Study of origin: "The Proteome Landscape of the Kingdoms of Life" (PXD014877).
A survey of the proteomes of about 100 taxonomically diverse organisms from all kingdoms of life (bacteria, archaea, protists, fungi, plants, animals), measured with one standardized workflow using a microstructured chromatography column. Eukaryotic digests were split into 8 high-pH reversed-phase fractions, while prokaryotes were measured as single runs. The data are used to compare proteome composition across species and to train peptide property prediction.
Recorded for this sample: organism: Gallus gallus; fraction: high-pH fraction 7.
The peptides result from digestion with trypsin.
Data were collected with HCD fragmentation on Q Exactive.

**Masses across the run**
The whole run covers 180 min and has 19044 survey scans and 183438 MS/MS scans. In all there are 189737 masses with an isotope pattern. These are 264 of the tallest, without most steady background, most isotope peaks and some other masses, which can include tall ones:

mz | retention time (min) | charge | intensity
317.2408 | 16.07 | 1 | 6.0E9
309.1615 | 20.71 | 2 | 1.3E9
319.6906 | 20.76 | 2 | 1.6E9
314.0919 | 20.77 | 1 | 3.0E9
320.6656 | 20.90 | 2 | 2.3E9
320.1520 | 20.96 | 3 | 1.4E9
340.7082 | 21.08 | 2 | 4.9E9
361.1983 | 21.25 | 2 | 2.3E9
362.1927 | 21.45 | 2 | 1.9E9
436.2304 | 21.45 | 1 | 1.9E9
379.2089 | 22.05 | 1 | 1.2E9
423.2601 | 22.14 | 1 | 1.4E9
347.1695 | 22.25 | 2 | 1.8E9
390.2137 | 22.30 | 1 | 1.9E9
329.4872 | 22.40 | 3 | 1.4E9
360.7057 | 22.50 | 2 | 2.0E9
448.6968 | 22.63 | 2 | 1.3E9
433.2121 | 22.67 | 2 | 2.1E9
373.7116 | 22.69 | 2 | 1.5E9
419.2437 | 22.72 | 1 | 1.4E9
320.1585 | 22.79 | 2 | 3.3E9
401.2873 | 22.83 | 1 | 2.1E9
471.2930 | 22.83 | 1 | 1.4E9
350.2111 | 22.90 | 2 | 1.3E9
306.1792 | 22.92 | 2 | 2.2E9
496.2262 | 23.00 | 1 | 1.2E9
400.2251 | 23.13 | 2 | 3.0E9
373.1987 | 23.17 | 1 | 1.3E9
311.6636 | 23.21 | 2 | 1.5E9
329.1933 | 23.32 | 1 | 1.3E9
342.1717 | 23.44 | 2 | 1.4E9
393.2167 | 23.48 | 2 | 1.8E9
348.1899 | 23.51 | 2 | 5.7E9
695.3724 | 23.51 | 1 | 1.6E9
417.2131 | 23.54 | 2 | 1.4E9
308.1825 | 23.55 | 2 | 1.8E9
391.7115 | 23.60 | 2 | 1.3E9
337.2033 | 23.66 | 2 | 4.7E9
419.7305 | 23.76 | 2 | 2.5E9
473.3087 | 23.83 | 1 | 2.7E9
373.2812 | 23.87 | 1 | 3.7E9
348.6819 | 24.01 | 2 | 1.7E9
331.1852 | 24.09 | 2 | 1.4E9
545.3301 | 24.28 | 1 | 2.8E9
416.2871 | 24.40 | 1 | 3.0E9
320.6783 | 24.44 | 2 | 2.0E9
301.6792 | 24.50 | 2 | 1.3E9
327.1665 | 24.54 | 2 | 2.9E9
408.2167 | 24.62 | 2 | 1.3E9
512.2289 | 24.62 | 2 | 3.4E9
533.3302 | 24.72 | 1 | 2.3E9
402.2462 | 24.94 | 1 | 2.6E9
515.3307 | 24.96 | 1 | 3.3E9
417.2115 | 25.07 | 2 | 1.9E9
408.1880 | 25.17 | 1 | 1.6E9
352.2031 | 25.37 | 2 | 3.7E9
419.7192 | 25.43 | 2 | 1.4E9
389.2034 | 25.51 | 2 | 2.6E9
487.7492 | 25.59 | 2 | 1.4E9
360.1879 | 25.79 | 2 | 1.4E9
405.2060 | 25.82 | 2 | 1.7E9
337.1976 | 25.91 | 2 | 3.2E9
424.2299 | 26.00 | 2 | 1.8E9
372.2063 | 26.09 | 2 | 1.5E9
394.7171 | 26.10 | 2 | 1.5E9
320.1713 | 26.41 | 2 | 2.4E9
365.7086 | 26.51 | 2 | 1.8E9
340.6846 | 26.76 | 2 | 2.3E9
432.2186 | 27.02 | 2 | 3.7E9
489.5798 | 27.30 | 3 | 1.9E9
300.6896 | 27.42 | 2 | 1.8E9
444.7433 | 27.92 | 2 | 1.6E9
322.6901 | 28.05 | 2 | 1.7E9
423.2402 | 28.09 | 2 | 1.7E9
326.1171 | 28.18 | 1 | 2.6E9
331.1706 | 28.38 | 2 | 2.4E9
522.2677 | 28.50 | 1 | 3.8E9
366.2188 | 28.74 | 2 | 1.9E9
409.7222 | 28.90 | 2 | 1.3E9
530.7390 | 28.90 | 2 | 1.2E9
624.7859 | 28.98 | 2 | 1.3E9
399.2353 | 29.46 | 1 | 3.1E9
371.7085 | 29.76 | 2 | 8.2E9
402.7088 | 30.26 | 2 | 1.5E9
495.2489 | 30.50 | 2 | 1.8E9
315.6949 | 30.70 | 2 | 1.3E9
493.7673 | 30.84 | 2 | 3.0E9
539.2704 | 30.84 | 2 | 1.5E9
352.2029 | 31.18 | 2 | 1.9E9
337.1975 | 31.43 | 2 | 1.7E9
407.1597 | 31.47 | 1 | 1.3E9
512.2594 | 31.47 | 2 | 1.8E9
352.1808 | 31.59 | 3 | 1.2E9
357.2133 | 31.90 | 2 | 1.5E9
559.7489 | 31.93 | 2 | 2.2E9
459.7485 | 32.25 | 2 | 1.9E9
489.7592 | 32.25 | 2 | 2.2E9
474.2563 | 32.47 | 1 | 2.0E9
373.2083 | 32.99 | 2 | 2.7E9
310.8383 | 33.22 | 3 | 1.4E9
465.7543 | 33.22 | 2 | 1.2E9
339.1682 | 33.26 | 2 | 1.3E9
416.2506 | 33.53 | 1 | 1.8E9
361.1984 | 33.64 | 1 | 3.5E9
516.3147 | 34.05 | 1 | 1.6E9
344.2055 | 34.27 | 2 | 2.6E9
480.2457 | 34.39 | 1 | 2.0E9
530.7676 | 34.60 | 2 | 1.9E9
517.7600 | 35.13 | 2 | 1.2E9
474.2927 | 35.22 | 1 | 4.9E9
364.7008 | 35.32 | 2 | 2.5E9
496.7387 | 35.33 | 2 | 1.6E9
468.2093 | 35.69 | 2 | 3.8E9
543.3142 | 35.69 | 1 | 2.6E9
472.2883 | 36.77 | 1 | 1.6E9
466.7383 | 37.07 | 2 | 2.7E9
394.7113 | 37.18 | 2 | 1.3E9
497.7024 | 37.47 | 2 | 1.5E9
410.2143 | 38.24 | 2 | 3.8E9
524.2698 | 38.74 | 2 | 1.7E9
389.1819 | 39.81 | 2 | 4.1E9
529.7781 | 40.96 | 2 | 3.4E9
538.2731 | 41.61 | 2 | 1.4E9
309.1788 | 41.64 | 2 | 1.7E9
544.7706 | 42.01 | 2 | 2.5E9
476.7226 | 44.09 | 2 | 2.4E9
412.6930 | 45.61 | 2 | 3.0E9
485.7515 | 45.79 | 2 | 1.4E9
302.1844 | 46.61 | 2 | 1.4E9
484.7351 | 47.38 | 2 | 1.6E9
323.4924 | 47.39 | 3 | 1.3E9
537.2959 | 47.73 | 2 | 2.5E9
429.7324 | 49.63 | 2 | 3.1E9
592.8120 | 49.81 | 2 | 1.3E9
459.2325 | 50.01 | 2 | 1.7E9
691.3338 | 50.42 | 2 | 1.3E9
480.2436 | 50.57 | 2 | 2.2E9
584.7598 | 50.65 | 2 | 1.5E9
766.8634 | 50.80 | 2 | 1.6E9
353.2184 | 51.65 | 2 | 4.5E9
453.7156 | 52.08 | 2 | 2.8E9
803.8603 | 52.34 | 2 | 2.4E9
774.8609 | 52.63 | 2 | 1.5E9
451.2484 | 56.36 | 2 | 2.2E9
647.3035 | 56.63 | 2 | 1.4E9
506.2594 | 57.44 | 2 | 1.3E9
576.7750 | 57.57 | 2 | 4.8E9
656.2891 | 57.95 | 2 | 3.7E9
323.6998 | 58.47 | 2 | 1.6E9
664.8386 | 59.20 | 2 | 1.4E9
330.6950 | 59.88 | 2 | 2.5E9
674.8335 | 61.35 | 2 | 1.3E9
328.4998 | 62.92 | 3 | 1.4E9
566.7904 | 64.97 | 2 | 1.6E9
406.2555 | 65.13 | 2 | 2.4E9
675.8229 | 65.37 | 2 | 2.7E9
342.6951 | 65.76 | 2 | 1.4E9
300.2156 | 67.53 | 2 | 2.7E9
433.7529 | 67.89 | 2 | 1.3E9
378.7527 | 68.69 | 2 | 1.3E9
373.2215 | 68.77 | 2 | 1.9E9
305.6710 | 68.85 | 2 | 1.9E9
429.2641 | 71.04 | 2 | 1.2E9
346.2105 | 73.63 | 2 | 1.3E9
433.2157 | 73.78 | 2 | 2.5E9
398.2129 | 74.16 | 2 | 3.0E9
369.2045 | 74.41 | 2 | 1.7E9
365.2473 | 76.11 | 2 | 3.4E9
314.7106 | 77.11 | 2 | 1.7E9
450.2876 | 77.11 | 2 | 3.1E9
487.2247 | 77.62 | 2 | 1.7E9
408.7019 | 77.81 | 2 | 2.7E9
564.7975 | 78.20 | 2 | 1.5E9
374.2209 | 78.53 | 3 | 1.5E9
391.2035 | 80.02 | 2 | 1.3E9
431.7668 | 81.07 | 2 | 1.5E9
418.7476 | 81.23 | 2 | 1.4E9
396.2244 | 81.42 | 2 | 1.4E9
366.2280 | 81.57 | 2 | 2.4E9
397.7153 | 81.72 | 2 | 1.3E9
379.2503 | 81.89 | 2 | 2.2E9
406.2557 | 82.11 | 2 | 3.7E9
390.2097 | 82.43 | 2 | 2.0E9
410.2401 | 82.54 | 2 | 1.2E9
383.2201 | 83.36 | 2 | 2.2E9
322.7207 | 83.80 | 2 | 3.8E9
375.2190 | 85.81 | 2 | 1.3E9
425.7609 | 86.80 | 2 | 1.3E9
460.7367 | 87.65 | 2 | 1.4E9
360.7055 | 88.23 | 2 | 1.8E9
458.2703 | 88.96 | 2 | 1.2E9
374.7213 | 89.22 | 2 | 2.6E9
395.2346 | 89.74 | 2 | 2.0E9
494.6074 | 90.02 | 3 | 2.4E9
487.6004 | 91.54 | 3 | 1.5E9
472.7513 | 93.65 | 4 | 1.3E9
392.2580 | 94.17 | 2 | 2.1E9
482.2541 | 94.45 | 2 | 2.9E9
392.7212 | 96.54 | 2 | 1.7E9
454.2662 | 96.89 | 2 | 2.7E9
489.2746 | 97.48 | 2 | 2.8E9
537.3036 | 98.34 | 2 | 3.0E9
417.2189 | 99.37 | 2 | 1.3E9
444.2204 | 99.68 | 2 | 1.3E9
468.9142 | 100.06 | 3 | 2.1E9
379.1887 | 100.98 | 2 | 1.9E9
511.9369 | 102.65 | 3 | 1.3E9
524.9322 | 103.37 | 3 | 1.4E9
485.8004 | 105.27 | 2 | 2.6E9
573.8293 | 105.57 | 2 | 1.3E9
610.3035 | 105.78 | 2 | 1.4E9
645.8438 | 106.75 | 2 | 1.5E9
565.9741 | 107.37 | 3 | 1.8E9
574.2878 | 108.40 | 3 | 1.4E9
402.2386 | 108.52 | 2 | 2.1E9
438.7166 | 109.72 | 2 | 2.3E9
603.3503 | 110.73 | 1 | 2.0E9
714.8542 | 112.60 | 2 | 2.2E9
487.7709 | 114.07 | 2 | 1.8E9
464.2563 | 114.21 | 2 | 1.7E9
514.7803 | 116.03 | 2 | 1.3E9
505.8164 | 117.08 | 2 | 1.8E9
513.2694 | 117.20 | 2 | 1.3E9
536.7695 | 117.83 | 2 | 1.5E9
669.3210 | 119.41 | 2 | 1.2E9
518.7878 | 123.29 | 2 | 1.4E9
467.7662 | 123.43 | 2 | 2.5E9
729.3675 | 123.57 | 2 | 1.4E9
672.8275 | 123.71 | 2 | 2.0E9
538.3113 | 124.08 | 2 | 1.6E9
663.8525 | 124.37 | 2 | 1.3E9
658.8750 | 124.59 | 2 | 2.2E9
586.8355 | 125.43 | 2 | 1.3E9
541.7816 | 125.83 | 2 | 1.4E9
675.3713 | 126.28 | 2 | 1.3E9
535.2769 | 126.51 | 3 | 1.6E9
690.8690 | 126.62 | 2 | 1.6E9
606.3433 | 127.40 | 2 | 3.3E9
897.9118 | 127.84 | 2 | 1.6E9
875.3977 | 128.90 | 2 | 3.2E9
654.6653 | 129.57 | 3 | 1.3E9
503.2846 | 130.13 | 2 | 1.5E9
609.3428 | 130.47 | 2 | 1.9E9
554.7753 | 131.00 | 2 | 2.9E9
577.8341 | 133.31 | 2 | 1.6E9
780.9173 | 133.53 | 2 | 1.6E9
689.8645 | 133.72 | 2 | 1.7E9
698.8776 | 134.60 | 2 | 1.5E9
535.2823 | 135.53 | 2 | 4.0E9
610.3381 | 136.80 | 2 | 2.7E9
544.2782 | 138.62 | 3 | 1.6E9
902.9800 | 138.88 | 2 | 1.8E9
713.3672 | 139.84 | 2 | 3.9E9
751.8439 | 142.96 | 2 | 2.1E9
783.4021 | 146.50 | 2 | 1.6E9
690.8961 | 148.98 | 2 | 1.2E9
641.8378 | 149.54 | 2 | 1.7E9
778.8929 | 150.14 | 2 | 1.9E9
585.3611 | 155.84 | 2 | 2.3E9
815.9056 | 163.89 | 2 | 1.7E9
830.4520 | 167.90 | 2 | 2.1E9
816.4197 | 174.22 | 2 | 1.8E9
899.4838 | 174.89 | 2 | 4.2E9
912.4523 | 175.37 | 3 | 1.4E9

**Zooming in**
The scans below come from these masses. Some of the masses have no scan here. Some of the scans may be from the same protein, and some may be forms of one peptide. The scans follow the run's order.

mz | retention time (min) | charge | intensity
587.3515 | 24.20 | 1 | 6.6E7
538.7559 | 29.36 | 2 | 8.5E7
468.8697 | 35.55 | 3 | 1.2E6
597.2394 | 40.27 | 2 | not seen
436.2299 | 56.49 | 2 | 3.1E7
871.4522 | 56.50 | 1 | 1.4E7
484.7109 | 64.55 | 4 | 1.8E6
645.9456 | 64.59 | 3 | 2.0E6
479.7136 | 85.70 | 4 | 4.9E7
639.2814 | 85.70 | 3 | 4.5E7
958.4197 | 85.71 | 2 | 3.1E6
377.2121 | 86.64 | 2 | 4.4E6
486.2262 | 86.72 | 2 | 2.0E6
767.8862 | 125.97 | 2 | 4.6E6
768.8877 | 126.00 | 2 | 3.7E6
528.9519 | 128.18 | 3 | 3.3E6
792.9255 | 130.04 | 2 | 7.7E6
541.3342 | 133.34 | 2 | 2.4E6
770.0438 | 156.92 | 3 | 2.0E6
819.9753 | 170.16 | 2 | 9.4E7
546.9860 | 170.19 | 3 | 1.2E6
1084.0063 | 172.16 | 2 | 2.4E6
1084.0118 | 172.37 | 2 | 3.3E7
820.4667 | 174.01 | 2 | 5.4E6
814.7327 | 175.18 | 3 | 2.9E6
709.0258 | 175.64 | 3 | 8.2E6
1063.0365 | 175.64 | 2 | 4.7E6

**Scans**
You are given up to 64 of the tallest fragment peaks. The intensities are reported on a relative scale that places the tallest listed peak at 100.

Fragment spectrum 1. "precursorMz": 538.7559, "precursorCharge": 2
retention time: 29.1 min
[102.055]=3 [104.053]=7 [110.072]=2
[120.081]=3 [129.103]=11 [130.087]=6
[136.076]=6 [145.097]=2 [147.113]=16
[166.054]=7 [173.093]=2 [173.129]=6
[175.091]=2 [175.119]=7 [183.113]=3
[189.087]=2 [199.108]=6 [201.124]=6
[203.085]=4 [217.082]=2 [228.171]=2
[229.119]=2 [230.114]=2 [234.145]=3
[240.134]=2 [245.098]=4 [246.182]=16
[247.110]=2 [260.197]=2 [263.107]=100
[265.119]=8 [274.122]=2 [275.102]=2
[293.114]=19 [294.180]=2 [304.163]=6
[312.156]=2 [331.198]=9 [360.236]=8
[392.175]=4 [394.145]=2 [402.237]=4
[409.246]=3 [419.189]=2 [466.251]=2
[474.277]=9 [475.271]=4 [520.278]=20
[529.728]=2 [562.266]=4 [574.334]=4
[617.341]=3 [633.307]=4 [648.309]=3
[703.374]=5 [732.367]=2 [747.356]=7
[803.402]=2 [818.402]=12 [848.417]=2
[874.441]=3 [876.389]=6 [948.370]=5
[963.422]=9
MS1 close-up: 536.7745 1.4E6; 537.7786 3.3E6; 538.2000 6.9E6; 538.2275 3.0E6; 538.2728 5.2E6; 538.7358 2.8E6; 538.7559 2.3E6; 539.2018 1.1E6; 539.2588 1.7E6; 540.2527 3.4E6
Annotation: 147.113 is y1, 129.103 is y1-H2O, 331.198 is y3, 963.422 is y9, 173.129 is a2, 876.389 is y8, 201.124 is b2, 130.087 is y1-NH3, 562.266 is y5, 402.237 is y4, 633.307 is y6, 183.113 is b2-H2O, 102.055 is immonium E, 234.145 is y2, 312.156 is b3-H2O
Suggested sequence: LSENAC(cam)APSK
Estimated confidence: 99%

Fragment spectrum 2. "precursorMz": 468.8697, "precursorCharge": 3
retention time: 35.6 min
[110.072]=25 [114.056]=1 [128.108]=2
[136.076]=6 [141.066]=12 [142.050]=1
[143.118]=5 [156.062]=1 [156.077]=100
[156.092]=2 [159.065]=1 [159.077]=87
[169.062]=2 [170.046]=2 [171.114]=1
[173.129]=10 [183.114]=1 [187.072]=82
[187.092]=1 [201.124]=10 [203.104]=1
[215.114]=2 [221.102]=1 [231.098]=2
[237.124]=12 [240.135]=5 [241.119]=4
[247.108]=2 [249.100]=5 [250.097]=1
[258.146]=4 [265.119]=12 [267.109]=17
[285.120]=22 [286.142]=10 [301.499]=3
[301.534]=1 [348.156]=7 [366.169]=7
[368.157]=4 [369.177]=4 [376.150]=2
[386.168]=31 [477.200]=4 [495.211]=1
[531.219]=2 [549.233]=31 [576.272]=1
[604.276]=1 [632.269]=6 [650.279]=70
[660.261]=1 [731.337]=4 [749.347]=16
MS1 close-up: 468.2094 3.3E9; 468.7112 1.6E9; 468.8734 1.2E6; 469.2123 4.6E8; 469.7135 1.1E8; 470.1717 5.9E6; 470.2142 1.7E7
Annotation: -
Suggested sequence: no peptide assigned

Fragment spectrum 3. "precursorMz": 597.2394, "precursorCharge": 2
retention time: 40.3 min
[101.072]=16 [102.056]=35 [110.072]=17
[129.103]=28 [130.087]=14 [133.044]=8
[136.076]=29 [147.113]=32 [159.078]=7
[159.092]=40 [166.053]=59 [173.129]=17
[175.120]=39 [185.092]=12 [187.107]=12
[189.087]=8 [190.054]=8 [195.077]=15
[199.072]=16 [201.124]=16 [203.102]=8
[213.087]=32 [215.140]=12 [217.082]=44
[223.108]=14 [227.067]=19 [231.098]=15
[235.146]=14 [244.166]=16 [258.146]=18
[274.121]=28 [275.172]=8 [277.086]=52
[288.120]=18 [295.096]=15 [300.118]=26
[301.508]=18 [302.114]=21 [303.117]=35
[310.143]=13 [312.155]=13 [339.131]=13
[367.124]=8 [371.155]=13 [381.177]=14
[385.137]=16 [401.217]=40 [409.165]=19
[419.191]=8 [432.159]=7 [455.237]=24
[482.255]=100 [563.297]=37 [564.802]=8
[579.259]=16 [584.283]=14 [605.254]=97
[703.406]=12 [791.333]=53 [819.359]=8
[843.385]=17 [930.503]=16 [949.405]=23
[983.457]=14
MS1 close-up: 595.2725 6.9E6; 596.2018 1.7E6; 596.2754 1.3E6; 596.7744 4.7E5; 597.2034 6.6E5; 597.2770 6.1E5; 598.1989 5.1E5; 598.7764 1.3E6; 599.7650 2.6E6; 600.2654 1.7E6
Annotation: 605.254 is y5, 791.333 is y6, 217.082 is a2, 159.092 is immonium W, 175.120 is y1, 102.056 is a1, 949.405 is y8, 227.067 is b2-H2O, 385.137 is b4-H2O, 419.191 is y3
Suggested sequence: EDGTWGEEDR
Estimated confidence: 99%

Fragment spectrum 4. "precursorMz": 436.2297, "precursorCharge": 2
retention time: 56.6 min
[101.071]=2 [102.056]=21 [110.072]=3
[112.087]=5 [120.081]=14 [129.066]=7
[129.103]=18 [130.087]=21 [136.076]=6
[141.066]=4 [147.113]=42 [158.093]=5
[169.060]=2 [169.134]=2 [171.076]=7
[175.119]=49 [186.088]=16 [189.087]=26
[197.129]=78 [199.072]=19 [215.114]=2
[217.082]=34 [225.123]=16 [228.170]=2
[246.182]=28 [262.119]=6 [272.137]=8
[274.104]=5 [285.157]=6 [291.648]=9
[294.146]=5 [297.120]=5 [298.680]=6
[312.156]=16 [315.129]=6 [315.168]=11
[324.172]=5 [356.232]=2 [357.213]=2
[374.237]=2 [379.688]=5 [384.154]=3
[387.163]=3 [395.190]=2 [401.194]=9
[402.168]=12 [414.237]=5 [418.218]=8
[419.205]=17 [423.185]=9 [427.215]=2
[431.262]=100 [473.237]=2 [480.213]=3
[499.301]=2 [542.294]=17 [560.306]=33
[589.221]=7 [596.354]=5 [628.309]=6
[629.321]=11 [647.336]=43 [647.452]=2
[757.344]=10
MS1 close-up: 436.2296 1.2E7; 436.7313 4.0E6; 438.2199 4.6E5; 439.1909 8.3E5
Annotation: 431.262 is y4, 197.129 is a2, 647.336 is y6, 147.113 is y1, 217.082 is internal SE, 560.306 is y5, 246.182 is y2, 189.087 is internal SE-CO, 102.056 is immonium E, 130.087 is y1-NH3, 199.072 is internal SE-H2O, 129.103 is y1-H2O, 542.294 is y5-H2O, 186.088 is internal GQ, 312.156 is b3, 225.123 is b2, 629.321 is y6-H2O, 315.168 is y6-H2O++, 423.185 is b4-H2O, 315.129 is internal EGQ, 285.157 is internal GQV, 274.104 is internal SEG, 158.093 is internal GQ-CO, 414.237 is y4-NH3, 324.172 is y6++, 294.146 is b3-H2O, 297.120 is internal EGQ-H2O, 480.213 is b5-H2O, 357.213 is y3-NH3, 374.237 is y3, 101.071 is immonium Q, 356.232 is y3-H2O, 228.170 is y2-H2O
Suggested sequence: (pyro)-QLSEGQVK
Estimated confidence: 99%

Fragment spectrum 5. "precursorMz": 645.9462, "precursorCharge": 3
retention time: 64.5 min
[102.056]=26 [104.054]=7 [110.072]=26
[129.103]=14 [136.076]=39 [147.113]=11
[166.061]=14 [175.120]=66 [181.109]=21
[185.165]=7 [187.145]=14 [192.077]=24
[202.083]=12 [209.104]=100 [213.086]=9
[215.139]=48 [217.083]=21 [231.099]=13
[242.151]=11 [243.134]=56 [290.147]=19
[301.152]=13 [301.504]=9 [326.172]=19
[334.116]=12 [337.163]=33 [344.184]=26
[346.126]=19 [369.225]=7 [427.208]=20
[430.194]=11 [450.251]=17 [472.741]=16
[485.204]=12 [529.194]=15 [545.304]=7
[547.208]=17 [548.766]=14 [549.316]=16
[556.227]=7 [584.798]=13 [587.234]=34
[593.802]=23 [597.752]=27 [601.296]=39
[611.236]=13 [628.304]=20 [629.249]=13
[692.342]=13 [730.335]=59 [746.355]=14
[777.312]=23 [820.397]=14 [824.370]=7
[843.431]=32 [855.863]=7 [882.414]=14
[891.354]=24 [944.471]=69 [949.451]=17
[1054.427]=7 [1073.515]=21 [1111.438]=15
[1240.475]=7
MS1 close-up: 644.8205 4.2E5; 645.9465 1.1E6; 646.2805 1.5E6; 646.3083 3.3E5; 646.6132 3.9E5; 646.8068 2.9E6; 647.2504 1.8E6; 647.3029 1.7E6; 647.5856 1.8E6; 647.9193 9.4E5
Annotation: 209.104 is b2, 175.120 is y1, 136.076 is immonium Y, 587.234 is y4, 337.163 is b3, 102.056 is immonium E, 110.072 is immonium H, 891.354 is y6, 777.312 is y5, 181.109 is a2, 427.208 is y3, 290.147 is y2, 450.251 is b4, 549.316 is b5, 1111.438 is y8, 882.414 is b8, 104.054 is immonium M, 855.863 is y13-NH3++, 556.227 is y8++, 1054.427 is y7, 1240.475 is y9
Suggested sequence: AHQLVM(ox)EGYNW(kyn)C(cam)HDR
Estimated confidence: 90%

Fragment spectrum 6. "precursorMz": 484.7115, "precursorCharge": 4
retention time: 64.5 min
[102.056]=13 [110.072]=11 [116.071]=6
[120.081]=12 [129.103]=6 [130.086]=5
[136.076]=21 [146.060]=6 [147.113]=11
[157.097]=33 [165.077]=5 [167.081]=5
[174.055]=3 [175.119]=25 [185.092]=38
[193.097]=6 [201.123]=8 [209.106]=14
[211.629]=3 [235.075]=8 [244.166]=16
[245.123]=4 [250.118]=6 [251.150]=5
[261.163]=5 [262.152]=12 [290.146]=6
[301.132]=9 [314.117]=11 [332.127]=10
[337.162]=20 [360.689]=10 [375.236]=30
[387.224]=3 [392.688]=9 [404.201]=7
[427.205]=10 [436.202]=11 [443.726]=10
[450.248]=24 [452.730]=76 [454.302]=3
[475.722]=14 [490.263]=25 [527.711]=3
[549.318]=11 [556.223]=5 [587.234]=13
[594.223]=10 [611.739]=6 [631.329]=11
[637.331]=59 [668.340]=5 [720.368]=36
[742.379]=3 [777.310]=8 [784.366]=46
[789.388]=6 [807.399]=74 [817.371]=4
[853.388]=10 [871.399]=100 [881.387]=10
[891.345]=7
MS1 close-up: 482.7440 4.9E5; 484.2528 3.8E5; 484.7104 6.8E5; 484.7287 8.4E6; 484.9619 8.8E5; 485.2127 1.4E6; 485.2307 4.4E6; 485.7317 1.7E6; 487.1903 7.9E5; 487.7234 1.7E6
The same neutral mass as scan 5, at another charge and at about the same time. Recurring here: scan 5's b5, y1, y2, y3, y4, y5, y6 and y8++.
Annotation: 175.119 is y1, 450.248 is b4, 136.076 is immonium Y, 337.162 is b3, 209.106 is b2, 102.056 is immonium E, 587.234 is y4, 549.318 is b5, 110.072 is immonium H, 427.205 is y3, 777.310 is y5, 891.345 is y6, 290.146 is y2, 611.739 is y9-H2O++, 556.223 is y8++, 527.711 is y7++
Suggested sequence: AHQLVM(ox)EGYNW(kyn)C(cam)HDR
Estimated confidence: 90%

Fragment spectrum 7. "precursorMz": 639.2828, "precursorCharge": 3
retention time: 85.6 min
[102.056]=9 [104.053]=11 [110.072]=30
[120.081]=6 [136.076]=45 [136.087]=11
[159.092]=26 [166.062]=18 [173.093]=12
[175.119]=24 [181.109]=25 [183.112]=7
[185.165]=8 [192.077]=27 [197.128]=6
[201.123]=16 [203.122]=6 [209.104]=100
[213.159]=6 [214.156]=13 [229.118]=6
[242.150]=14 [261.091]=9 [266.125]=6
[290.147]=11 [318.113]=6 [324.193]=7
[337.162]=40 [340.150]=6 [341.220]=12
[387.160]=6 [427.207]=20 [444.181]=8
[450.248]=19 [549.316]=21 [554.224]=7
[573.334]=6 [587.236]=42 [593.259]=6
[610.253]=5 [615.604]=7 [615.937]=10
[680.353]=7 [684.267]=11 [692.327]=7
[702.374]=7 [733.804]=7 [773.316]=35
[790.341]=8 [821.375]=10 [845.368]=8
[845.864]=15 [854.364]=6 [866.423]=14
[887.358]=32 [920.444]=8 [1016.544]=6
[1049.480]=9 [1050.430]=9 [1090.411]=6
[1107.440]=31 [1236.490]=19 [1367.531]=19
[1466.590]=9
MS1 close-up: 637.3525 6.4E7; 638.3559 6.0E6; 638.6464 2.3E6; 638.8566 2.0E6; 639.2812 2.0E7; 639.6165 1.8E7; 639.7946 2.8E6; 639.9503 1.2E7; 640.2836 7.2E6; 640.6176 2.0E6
Relative to scan 5, the neutral mass is about 19.99 Da lighter. Shared peaks include scan 5's b2, b3, b4, b5, y1, y2, y3 and y4.
Annotation: 209.104 is b2, 136.076 is immonium Y, 587.236 is y4, 337.162 is b3, 773.316 is y5, 887.358 is y6, 1107.440 is y8, 110.072 is immonium H, 159.092 is immonium W, 181.109 is a2, 175.119 is y1, 549.316 is b5, 427.207 is y3, 1367.531 is y10, 450.248 is b4, 1236.490 is y9, 845.864 is y13-NH3++, 242.150 is internal QL, 866.423 is b8, 214.156 is internal QL-CO, 341.220 is internal QLV, 290.147 is y2, 684.267 is y10++, 104.053 is immonium M, 615.937 is y14+++ isotope, 261.091 is internal ME, 1050.430 is y7, 102.056 is immonium E, 1466.590 is y11, 444.181 is y6++, 185.165 is internal LV-CO, 790.341 is y12++, 845.368 is y13-H2O++, 733.804 is y11++, 615.604 is y14+++, 680.353 is b6, 554.224 is y8++, 318.113 is internal MEG, 387.160 is y5++, 1090.411 is y8-NH3, 266.125 is internal HQ, 213.159 is internal LV, 854.364 is y13++
Suggested sequence: AHQLVMEGYNWC(cam)HDR
Estimated confidence: 99%
Another precursor seems to contribute: EVEVEVEAMDK/2 at m/z 639.30, with 229.118 is b2, 593.259 is y5, 692.327 is y6, 821.375 is y7, 920.444 is y8, 1049.480 is y9

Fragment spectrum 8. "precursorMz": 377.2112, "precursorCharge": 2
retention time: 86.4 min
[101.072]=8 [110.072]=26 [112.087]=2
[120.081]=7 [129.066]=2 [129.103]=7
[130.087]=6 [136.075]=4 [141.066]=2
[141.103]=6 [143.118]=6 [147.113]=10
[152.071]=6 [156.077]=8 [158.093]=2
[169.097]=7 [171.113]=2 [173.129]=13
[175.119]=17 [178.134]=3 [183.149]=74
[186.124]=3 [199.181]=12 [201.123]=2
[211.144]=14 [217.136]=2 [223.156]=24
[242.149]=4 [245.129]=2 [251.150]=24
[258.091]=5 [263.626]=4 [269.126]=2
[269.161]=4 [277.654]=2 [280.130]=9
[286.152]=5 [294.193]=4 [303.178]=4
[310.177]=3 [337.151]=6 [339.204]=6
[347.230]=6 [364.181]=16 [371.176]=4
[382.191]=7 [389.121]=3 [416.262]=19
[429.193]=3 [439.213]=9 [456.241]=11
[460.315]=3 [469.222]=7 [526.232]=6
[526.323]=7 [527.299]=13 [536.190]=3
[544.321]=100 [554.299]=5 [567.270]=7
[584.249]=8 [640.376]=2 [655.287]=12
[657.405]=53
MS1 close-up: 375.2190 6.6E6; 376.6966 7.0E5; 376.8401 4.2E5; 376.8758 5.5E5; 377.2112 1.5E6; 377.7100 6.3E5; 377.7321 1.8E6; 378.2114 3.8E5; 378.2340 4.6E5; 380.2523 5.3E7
Annotation: -
Suggested sequence: none found

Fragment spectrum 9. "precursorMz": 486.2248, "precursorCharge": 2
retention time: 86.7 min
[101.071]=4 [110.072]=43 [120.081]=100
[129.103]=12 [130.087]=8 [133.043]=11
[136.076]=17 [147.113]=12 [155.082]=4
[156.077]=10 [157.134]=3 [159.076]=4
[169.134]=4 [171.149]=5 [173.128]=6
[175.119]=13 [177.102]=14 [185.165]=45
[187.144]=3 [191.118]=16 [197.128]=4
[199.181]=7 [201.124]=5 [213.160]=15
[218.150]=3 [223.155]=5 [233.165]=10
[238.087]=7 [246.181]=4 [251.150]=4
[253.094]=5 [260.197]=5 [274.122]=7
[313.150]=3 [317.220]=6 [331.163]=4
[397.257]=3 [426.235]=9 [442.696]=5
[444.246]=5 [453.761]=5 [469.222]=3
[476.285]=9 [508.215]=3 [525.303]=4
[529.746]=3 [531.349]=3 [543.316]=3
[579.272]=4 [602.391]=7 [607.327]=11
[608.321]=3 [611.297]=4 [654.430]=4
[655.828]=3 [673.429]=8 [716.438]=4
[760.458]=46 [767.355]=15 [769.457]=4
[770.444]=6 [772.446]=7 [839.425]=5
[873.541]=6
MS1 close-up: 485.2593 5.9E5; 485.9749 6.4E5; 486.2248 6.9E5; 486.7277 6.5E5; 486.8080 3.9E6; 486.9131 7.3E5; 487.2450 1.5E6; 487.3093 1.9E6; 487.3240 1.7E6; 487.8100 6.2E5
Annotation: 120.081 is immonium F, 767.355 is y6, 177.102 is a2, 175.119 is y1, 133.043 is immonium C(cam), 607.327 is y5, 476.285 is y4
Suggested sequence: GFC(cam)MSTLR
Estimated confidence: 65%

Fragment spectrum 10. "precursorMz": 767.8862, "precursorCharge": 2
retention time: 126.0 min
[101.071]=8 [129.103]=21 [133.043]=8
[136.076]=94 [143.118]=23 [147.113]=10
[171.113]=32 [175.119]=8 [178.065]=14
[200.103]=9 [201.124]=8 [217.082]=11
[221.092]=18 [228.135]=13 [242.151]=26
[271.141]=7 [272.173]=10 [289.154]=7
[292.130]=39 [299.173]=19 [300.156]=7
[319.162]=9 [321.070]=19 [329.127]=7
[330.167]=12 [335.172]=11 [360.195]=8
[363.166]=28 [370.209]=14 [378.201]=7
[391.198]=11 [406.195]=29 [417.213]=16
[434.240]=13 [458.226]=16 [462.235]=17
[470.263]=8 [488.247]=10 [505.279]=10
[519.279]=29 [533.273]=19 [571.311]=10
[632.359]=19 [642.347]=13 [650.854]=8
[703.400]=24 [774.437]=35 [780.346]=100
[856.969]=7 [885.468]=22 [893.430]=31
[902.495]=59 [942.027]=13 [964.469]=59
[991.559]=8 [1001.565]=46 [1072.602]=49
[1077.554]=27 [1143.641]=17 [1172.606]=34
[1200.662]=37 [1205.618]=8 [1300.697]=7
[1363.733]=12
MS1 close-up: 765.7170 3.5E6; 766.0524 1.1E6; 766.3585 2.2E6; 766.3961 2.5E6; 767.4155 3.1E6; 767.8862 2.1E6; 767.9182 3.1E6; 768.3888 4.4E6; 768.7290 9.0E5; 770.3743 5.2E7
Annotation: 780.346 is y7, 136.076 is immonium Y, 964.469 is y9, 893.430 is y8, 1077.554 is y10, 458.226 is b4, 642.347 is b6, 330.167 is b3, 217.082 is b2, 571.311 is b5, 133.043 is immonium C(cam), 1205.618 is y11, 101.071 is immonium Q, 175.119 is y1, 470.263 is internal DIQI
Suggested sequence: TDIQIALPAGC(cam)YGR
Estimated confidence: 95%

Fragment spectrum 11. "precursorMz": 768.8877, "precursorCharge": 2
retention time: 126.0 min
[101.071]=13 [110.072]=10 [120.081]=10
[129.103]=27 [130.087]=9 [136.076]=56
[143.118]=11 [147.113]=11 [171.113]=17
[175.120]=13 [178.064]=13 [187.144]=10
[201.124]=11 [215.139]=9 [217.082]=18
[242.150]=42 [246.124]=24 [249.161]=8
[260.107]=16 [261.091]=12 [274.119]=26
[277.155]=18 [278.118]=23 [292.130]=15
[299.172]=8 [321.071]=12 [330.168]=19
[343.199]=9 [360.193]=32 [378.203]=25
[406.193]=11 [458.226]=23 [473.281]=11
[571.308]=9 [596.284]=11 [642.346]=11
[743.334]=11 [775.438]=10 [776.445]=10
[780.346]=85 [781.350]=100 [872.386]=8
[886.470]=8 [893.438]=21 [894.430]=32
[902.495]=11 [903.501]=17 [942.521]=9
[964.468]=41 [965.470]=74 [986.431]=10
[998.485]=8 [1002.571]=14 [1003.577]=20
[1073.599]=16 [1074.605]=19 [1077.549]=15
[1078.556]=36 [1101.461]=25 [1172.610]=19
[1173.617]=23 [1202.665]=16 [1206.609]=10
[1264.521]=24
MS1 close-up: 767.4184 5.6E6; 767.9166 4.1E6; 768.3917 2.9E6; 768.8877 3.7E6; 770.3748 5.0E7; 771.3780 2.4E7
Annotation: 781.350 is y7 isotope, 780.346 is y7, 965.470 is y9 isotope, 136.076 is immonium Y, 964.468 is y9, 1078.556 is y10 isotope, 458.226 is b4, 893.438 is y8, 330.168 is b3, 217.082 is b2, 1077.549 is y10, 175.120 is y1, 101.071 is immonium Q, 642.346 is b6, 571.308 is b5
Suggested sequence: TDIQIALPAGC(cam)YGR selected as M+2
Estimated confidence: 99%

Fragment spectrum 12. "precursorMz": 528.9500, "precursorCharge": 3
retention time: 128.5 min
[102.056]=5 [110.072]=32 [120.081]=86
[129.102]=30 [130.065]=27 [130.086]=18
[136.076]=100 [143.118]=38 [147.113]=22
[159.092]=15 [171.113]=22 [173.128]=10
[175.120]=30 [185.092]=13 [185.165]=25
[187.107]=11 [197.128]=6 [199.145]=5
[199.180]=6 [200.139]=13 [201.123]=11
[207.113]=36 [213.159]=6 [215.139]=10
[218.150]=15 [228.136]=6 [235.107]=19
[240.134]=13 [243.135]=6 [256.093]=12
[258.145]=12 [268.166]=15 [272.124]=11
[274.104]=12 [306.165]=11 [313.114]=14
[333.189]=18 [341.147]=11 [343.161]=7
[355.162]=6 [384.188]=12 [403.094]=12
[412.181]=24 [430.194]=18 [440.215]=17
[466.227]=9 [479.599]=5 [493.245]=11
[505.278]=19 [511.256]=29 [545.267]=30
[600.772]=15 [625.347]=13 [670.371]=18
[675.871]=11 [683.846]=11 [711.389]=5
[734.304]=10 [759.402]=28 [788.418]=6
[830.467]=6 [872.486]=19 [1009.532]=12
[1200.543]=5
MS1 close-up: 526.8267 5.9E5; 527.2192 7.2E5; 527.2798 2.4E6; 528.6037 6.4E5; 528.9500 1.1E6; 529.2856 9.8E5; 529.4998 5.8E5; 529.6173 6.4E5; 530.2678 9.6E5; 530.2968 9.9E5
Annotation: 136.076 is immonium Y, 207.113 is a2, 110.072 is immonium H, 545.267 is y5, 175.120 is y1, 759.402 is y7, 505.278 is y9++, 872.486 is y8, 235.107 is b2, 333.189 is y3, 1009.532 is y9, 274.104 is internal DGT, 256.093 is internal DGT-H2O, 675.871 is y12++, 711.389 is y13++, 102.056 is immonium E
Suggested sequence: YAEIVHLTLPDGTR
Estimated confidence: 99%

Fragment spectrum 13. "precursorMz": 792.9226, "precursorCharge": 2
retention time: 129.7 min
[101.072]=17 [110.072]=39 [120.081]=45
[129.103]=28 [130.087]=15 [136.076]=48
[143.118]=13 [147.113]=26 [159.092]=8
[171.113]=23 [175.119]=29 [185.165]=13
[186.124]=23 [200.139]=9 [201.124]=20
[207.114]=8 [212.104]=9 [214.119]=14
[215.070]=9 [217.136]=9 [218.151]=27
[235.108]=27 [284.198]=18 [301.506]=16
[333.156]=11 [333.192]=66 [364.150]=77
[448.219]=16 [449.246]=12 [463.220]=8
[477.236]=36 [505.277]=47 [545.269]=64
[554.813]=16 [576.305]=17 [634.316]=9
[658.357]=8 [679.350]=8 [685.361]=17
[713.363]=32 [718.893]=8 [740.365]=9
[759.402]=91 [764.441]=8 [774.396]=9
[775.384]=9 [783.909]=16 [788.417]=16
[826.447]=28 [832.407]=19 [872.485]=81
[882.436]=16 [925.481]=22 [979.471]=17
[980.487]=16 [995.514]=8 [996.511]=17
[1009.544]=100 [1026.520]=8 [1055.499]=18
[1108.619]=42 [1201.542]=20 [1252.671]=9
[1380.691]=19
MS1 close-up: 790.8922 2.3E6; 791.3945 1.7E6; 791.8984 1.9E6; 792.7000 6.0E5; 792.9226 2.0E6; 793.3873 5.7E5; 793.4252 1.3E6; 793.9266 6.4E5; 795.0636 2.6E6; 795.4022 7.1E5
The same neutral mass as scan 12, at another charge. Recurring here: scan 12's b2, y1, y3, y5, y7, y8, y9 and y9++.
Annotation: 1009.544 is y9, 759.402 is y7, 872.485 is y8, 364.150 is b3, 333.192 is y3, 545.269 is y5, 136.076 is immonium Y, 505.277 is y9++, 1108.619 is y10, 110.072 is immonium H, 477.236 is b4, 713.363 is b6, 175.119 is y1, 826.447 is b7, 235.108 is b2, 576.305 is b5, 448.219 is y4, 554.813 is y10++, 783.909 is p-H2O++, 1252.671 is b11, 207.114 is a2, 658.357 is y6
Suggested sequence: YAEIVHLTLPDGTR
Estimated confidence: 99%

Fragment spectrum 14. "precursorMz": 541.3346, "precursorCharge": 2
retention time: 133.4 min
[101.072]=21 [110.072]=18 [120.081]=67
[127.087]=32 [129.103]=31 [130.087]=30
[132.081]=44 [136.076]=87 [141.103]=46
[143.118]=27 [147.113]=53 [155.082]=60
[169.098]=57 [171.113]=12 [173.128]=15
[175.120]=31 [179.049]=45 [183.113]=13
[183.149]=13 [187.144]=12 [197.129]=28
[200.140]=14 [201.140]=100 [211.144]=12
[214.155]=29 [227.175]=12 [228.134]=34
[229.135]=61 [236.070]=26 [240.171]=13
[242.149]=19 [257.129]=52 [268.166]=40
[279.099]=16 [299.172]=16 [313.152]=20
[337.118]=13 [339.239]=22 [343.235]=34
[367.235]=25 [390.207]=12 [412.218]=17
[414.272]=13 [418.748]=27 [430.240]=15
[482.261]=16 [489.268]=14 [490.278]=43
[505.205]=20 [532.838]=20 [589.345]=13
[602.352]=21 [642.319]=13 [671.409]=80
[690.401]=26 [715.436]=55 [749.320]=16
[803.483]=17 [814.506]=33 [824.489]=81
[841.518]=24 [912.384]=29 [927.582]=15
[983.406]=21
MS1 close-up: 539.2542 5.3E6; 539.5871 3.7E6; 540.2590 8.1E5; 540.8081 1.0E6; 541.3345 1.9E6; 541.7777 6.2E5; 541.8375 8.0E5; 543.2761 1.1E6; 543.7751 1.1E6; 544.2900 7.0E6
Annotation: 155.082 is b2, 715.436 is y6, 147.113 is y1, 268.166 is b3, 814.506 is y7, 127.087 is a2, 129.103 is y1-H2O, 130.087 is y1-NH3, 367.235 is b4, 339.239 is a4, 602.352 is y5, 101.072 is immonium Q, 927.582 is y8, 489.268 is y4, 240.171 is a3
Suggested sequence: GPLVILDQVK
Estimated confidence: 99%

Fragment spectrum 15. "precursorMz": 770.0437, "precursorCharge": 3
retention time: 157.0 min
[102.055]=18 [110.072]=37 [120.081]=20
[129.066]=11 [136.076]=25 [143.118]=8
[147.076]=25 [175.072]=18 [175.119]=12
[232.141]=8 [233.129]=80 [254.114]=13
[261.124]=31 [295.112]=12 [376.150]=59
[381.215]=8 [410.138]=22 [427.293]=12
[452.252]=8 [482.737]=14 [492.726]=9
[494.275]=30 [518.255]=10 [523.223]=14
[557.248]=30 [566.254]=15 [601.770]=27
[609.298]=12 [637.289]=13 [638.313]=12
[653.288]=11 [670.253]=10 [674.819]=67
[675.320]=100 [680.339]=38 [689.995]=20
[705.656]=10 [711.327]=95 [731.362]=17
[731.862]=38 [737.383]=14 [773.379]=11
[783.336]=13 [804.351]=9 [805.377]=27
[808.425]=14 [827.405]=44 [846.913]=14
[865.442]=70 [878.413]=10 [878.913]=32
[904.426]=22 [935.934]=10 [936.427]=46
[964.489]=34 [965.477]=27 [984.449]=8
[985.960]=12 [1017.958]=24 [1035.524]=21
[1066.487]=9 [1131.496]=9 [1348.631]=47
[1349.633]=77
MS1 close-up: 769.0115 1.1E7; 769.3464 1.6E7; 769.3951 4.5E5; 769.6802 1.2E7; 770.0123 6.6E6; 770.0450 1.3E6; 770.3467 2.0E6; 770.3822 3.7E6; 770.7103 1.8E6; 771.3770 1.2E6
Annotation: 865.442 is y8, 120.081 is immonium F, 102.055 is immonium E, 808.425 is y7, 737.383 is y6, 638.313 is y5, 804.351 is b7, 1131.496 is b10, 381.215 is y3, 984.449 is b9-H2O, 452.252 is y4
Suggested sequence: LTSLNC(cam)DPTEAAAVGAVE(cam)ASFK
Estimated confidence: 40%

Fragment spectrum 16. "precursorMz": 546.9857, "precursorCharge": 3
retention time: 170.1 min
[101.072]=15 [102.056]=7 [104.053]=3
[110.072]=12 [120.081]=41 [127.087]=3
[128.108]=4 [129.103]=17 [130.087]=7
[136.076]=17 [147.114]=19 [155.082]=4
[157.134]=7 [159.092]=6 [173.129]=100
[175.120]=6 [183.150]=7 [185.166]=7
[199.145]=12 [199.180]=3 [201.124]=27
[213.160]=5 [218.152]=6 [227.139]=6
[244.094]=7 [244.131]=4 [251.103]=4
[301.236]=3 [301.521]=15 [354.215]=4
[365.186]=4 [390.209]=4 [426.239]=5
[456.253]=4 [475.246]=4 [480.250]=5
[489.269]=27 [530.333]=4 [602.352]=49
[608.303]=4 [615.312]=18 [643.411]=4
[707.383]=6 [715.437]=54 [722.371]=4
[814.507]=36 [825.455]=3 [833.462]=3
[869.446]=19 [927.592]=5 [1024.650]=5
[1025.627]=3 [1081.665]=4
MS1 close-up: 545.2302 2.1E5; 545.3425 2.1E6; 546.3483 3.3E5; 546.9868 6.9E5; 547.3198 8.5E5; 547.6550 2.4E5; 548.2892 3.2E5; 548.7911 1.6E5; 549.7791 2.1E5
Against scan 14, the neutral mass is about 557.28 Da heavier. Recurring here: that scan's y1, y4, y5, y6, y7 and y8. Moved by the same mass: that scan's b3 to 825.455 (b9 here).
Annotation: 173.129 is a2, 715.437 is y6, 602.352 is y5, 814.507 is y7, 201.124 is b2, 489.269 is y4, 147.114 is y1, 615.312 is b7, 129.103 is y1-H2O, 101.072 is immonium Q, 185.166 is internal LV-CO, 244.094 is internal DQ, 130.087 is y1-NH3, 1024.650 is y9, 927.592 is y8, 213.160 is internal LV, 426.239 is b5-H2O, 1081.665 is y10, 155.082 is internal GP, 244.131 is internal VSG, 127.087 is internal GP-CO, 825.455 is b9
Suggested sequence: TVSGVNGPLVILDQVK
Estimated confidence: 99%

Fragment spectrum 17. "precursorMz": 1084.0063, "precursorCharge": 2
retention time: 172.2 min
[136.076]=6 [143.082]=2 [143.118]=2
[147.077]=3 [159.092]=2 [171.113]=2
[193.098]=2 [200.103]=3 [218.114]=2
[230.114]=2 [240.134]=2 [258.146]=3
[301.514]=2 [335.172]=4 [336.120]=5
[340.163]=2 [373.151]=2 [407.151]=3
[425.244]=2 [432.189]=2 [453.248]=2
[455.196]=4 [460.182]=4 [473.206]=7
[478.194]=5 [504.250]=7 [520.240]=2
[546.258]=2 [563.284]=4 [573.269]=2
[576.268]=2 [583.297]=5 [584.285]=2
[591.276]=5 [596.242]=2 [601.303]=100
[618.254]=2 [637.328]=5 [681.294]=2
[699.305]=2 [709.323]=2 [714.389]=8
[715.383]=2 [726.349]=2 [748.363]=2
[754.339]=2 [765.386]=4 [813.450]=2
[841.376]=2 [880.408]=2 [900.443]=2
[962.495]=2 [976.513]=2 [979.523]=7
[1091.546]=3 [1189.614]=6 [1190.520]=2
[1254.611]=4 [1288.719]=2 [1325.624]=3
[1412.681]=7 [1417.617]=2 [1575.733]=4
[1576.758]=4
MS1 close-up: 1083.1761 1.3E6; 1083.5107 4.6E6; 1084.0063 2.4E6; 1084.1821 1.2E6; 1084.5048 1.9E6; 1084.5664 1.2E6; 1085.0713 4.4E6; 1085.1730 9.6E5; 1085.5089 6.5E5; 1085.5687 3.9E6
Annotation: 601.303 is y5, 714.389 is y6, 504.250 is y4, 1412.681 is y12, 136.076 is immonium Y, 478.194 is b5, 583.297 is y5-H2O, 591.276 is b6, 336.120 is internal GYD, 455.196 is internal PPME, 1575.733 is y13, 1254.611 is y10, 563.284 is a6, 460.182 is b5-H2O, 200.103 is b3, 1091.546 is y9, 258.146 is y2-H2O, 976.513 is y8, 754.339 is b7, 726.349 is a7, 573.269 is b6-H2O, 841.376 is b8, 143.082 is b2, 813.450 is y7
Suggested sequence: AAGYDLYSAYDYVIPPMEK selected as M+1
Estimated confidence: 99%

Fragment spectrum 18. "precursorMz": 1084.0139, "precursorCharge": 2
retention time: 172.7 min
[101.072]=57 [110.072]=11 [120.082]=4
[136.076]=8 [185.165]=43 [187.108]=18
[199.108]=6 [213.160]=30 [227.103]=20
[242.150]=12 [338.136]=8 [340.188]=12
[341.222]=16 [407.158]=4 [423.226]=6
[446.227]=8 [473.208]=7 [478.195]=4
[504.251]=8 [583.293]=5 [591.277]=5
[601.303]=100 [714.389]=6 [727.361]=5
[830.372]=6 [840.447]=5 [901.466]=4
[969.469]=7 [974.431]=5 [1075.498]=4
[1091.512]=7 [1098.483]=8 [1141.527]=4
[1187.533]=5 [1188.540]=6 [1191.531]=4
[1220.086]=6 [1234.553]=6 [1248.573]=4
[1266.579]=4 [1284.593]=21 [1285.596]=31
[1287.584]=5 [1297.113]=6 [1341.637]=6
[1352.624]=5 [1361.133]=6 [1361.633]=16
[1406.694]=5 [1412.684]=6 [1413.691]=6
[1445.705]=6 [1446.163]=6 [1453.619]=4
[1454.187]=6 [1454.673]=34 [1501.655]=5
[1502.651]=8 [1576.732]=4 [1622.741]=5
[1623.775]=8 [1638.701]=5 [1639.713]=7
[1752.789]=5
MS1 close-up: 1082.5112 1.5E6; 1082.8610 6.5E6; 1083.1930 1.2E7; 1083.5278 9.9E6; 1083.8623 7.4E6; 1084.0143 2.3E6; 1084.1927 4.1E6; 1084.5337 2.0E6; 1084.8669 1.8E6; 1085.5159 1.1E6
Annotation: 601.303 is y5, 504.251 is y4, 136.076 is immonium Y, 1413.691 is y12 isotope, 714.389 is y6, 1412.684 is y12, 591.277 is b6, 583.293 is y5-H2O, 478.195 is b5, 407.158 is internal AGYD
Suggested sequence: AAGYDLYSAYDYVIPPMEK selected as M+1
Estimated confidence: 90%

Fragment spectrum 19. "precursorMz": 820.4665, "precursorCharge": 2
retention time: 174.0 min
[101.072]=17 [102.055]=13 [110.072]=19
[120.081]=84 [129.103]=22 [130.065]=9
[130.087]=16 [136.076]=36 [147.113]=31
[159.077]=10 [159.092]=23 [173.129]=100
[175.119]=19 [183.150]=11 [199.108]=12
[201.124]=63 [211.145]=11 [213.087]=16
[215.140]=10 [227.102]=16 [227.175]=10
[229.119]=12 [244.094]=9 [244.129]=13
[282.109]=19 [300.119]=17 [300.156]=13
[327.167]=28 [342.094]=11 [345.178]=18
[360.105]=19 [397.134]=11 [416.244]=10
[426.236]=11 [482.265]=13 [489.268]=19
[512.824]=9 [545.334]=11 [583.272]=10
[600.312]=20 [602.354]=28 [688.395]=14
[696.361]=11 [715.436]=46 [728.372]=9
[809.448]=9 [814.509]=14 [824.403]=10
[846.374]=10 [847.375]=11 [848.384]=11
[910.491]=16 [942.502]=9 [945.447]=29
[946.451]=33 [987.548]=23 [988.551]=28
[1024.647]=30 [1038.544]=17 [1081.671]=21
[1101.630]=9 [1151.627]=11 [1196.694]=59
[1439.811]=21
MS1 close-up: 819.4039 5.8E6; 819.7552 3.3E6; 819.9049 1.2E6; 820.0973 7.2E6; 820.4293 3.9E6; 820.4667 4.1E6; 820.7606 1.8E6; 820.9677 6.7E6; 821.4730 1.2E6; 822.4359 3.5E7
Relative to scan 16, the neutral mass is about 0.98 Da heavier. Recurring here: scan 16's b2, y1, y4, y5, y6, y7, y9 and y10.
Annotation: 173.129 is a2, 201.124 is b2, 1196.694 is y11, 715.436 is y6, 147.113 is y1, 1024.647 is y9, 602.354 is y5, 327.167 is b4-H2O, 129.103 is y1-H2O, 1439.811 is y14, 1081.671 is y10, 489.268 is y4, 345.178 is b4, 101.072 is immonium Q, 130.087 is y1-NH3, 814.509 is y7, 244.129 is internal VSG, 426.236 is b5-H2O, 512.824 is y9++
Suggested sequence: TVSGVN(deam)GPLVILDQVK
Estimated confidence: 99%

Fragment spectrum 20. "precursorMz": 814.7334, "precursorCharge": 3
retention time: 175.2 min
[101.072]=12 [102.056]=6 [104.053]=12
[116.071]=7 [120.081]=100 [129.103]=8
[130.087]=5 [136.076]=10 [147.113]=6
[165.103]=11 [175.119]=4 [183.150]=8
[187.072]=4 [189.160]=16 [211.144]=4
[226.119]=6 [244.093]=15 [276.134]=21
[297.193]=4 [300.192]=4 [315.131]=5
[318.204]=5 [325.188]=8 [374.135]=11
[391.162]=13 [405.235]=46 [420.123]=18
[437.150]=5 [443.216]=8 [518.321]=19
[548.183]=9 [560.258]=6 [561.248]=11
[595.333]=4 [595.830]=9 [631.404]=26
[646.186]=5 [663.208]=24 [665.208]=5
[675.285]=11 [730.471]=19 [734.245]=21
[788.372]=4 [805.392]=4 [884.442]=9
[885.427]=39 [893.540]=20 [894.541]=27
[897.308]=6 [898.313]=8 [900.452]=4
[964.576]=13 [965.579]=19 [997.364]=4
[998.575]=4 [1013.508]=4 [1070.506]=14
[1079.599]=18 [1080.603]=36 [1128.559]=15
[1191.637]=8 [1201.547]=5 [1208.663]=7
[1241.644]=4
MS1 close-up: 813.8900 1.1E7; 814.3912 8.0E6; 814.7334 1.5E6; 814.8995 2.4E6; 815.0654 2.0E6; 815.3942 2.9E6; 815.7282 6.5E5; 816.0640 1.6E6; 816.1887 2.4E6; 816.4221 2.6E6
Annotation: 120.081 is immonium F, 885.427 is y7, 1128.559 is b11, 1070.506 is y9, 101.072 is immonium Q, 104.053 is immonium M, 675.285 is y5, 443.216 is y7++, 325.188 is b4, 226.119 is b3, 102.056 is immonium E, 560.258 is y4, 1201.547 is y10, 900.452 is b9, 175.119 is y1, 788.372 is y6, 297.193 is a4, 1241.644 is b12
Suggested sequence: GPAVLAEDFLDIMGQPIN(deam)PQC(cam)R
Estimated confidence: 70%
Competing matches: GPAVLAEDFLDIMGQPINPQ(deam)C(cam)R, probability 30%
These differ only in where the modification sits.

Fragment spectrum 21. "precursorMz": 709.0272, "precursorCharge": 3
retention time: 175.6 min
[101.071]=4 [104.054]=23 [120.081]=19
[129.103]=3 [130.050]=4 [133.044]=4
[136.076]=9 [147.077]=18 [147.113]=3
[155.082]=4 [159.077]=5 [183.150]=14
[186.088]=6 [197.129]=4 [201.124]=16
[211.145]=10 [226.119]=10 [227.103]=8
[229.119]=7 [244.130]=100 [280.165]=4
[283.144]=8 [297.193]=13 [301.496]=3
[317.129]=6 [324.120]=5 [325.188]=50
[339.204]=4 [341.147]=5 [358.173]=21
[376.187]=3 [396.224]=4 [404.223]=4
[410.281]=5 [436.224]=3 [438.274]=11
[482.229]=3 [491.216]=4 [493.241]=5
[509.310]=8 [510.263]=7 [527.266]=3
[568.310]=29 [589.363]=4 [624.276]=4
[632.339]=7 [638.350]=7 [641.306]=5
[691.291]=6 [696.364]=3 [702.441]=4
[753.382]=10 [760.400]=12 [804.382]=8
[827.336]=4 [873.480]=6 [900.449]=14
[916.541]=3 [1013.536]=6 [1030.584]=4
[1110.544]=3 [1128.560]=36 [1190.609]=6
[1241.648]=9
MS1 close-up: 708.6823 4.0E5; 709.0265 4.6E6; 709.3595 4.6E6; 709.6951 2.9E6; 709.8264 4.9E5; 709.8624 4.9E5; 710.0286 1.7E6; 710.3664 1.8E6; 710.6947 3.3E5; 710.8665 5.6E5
Annotation: 244.130 is y2, 325.188 is b4, 1128.560 is b11, 568.310 is y5, 104.054 is immonium M, 358.173 is y3, 120.081 is immonium F, 147.077 is y1, 201.124 is internal LD-CO, 900.449 is b9, 183.150 is internal PI-CO, 297.193 is a4, 438.274 is b5, 226.119 is b3, 753.382 is b8, 211.145 is internal PI, 1241.648 is b12, 509.310 is b6, 227.103 is y2-NH3, 229.119 is internal LD, 638.350 is b7, 1013.536 is b10, 317.129 is internal MGQ, 186.088 is internal GQ, 341.147 is y3-NH3, 130.050 is y1-NH3, 101.071 is immonium Q, 491.216 is internal DFLD, 155.082 is b2, 339.204 is internal QPI, 396.224 is internal GQPI, 696.364 is y6, 1110.544 is b11-H2O, 376.187 is internal DFL
Suggested sequence: GPAVLAEDFLDIMGQPINPQ
Estimated confidence: 99%

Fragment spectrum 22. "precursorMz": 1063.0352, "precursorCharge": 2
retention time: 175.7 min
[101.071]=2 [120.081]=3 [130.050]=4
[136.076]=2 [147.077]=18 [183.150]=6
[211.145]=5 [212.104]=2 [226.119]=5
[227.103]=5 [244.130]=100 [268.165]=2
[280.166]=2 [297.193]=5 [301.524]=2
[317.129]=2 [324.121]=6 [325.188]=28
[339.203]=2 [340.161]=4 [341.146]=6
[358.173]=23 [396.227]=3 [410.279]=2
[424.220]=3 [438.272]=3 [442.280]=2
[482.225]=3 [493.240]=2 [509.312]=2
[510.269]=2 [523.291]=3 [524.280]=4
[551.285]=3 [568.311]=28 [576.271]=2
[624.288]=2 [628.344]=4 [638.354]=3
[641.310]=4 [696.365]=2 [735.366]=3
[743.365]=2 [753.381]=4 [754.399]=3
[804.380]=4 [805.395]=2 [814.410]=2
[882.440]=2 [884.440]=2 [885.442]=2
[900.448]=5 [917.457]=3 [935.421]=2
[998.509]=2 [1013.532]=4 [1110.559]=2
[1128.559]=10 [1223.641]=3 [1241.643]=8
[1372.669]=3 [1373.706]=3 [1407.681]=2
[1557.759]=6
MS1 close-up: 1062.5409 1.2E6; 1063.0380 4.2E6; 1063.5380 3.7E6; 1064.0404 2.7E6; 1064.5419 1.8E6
Same neutral mass as scan 21, at another charge and at about the same time. Recurring here: scan 21's b10, b11, b12, y1, y2, y3, y5 and y6.
Annotation: 244.130 is y2, 325.188 is b4, 568.311 is y5, 358.173 is y3, 147.077 is y1, 1128.559 is b11, 1241.643 is b12, 183.150 is internal PI-CO, 341.146 is y3-NH3, 1557.759 is b15, 227.103 is y2-NH3, 211.145 is internal PI, 900.448 is b9, 297.193 is a4, 226.119 is b3, 130.050 is y1-NH3, 1013.532 is b10, 753.381 is b8, 340.161 is y3-H2O, 638.354 is b7, 551.285 is y5-NH3, 396.227 is internal GQPI, 120.081 is immonium F, 438.272 is b5, 1223.641 is b12-H2O, 735.366 is b8-H2O, 509.312 is b6, 882.440 is b9-H2O, 101.071 is immonium Q, 212.104 is internal NP, 268.165 is internal PAV, 1110.559 is b11-H2O, 885.442 is y8 isotope, 410.279 is a5, 317.129 is internal MGQ, 339.203 is internal QPI, 884.440 is y8, 696.365 is y6
Suggested sequence: GPAVLAEDFLDIMGQPINPQ
Estimated confidence: 99%

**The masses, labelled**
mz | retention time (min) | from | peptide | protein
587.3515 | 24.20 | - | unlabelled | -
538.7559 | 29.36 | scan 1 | LSENAC(cam)APSK | DUT
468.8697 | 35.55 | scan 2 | unlabelled | -
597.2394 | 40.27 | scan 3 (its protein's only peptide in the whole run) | EDGTWGEEDR | 16 kDa beta-galactoside-binding lectin (P23668) (rests on one peptide)
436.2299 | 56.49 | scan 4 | (pyro)-QLSEGQVK | a variant or close relative of PPP2CA
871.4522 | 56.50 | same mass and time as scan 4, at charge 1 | (pyro)-QLSEGQVK | a variant or close relative of PPP2CA
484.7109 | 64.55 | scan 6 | AHQLVM(ox)EGYNW(kyn)C(cam)HDR | PPP2CA (or a close relative)
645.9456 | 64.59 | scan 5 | AHQLVM(ox)EGYNW(kyn)C(cam)HDR | PPP2CA (or a close relative)
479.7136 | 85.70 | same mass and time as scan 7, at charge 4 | AHQLVMEGYNWC(cam)HDR | PPP2CA (or a close relative)
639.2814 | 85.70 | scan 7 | AHQLVMEGYNWC(cam)HDR | PPP2CA (or a close relative)
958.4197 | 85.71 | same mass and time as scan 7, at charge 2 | AHQLVMEGYNWC(cam)HDR | PPP2CA (or a close relative)
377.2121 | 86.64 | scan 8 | unlabelled | -
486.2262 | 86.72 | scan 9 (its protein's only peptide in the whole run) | GFC(cam)MSTLR (uncertain) | WDR48 (or a close relative), if the peptide is right (rests on one peptide)
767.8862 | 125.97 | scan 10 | TDIQIALPAGC(cam)YGR | DUT
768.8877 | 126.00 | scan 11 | TDIQIALPAGC(cam)YGR selected as M+2 | DUT
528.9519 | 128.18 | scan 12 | YAEIVHLTLPDGTR | ATP6V1B2
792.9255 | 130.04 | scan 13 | YAEIVHLTLPDGTR | ATP6V1B2
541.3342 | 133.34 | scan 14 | GPLVILDQVK | ATP6V1B2
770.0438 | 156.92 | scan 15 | LTSLNC(cam)DPTEAAAVGAVE(cam)ASFK (only a guess) | PKLR, if the peptide is right
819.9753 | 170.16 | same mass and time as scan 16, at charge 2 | TVSGVNGPLVILDQVK | ATP6V1B2
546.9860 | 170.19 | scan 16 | TVSGVNGPLVILDQVK | ATP6V1B2
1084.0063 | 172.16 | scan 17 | AAGYDLYSAYDYVIPPMEK selected as M+1 | DUT
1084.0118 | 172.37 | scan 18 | AAGYDLYSAYDYVIPPMEK selected as M+1 | DUT
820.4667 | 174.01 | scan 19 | TVSGVN(deam)GPLVILDQVK | ATP6V1B2
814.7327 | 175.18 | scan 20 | GPAVLAEDFLDIMGQPIN(deam)PQC(cam)R (site uncertain) | ATP6V1B2
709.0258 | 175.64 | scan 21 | GPAVLAEDFLDIMGQPINPQ | ATP6V1B2
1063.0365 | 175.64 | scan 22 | GPAVLAEDFLDIMGQPINPQ | ATP6V1B2

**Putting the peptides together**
- Scans 1, 10, 11, 17 and 18: 3 peptides of Deoxyuridine 5'-triphosphate nucleotidohydrolase (DUT, A0A1L1RUW7). These scans cover residues 54-63, 68-86 and 91-104 of its 187 residues.
- Scans 4, 5, 6 and 7: 2 peptides of Serine/threonine-protein phosphatase 2A catalytic subunit alpha isoform (PPP2CA, P48463) or of its close relatives.
- Scans 12, 13, 14, 16, 19, 20, 21 and 22: 5 peptides of Vacuolar proton pump subunit B (ATP6V1B2, A0A1D5PP57). These scans cover residues 40-55, 59-72 and 133-154 of its 503 residues.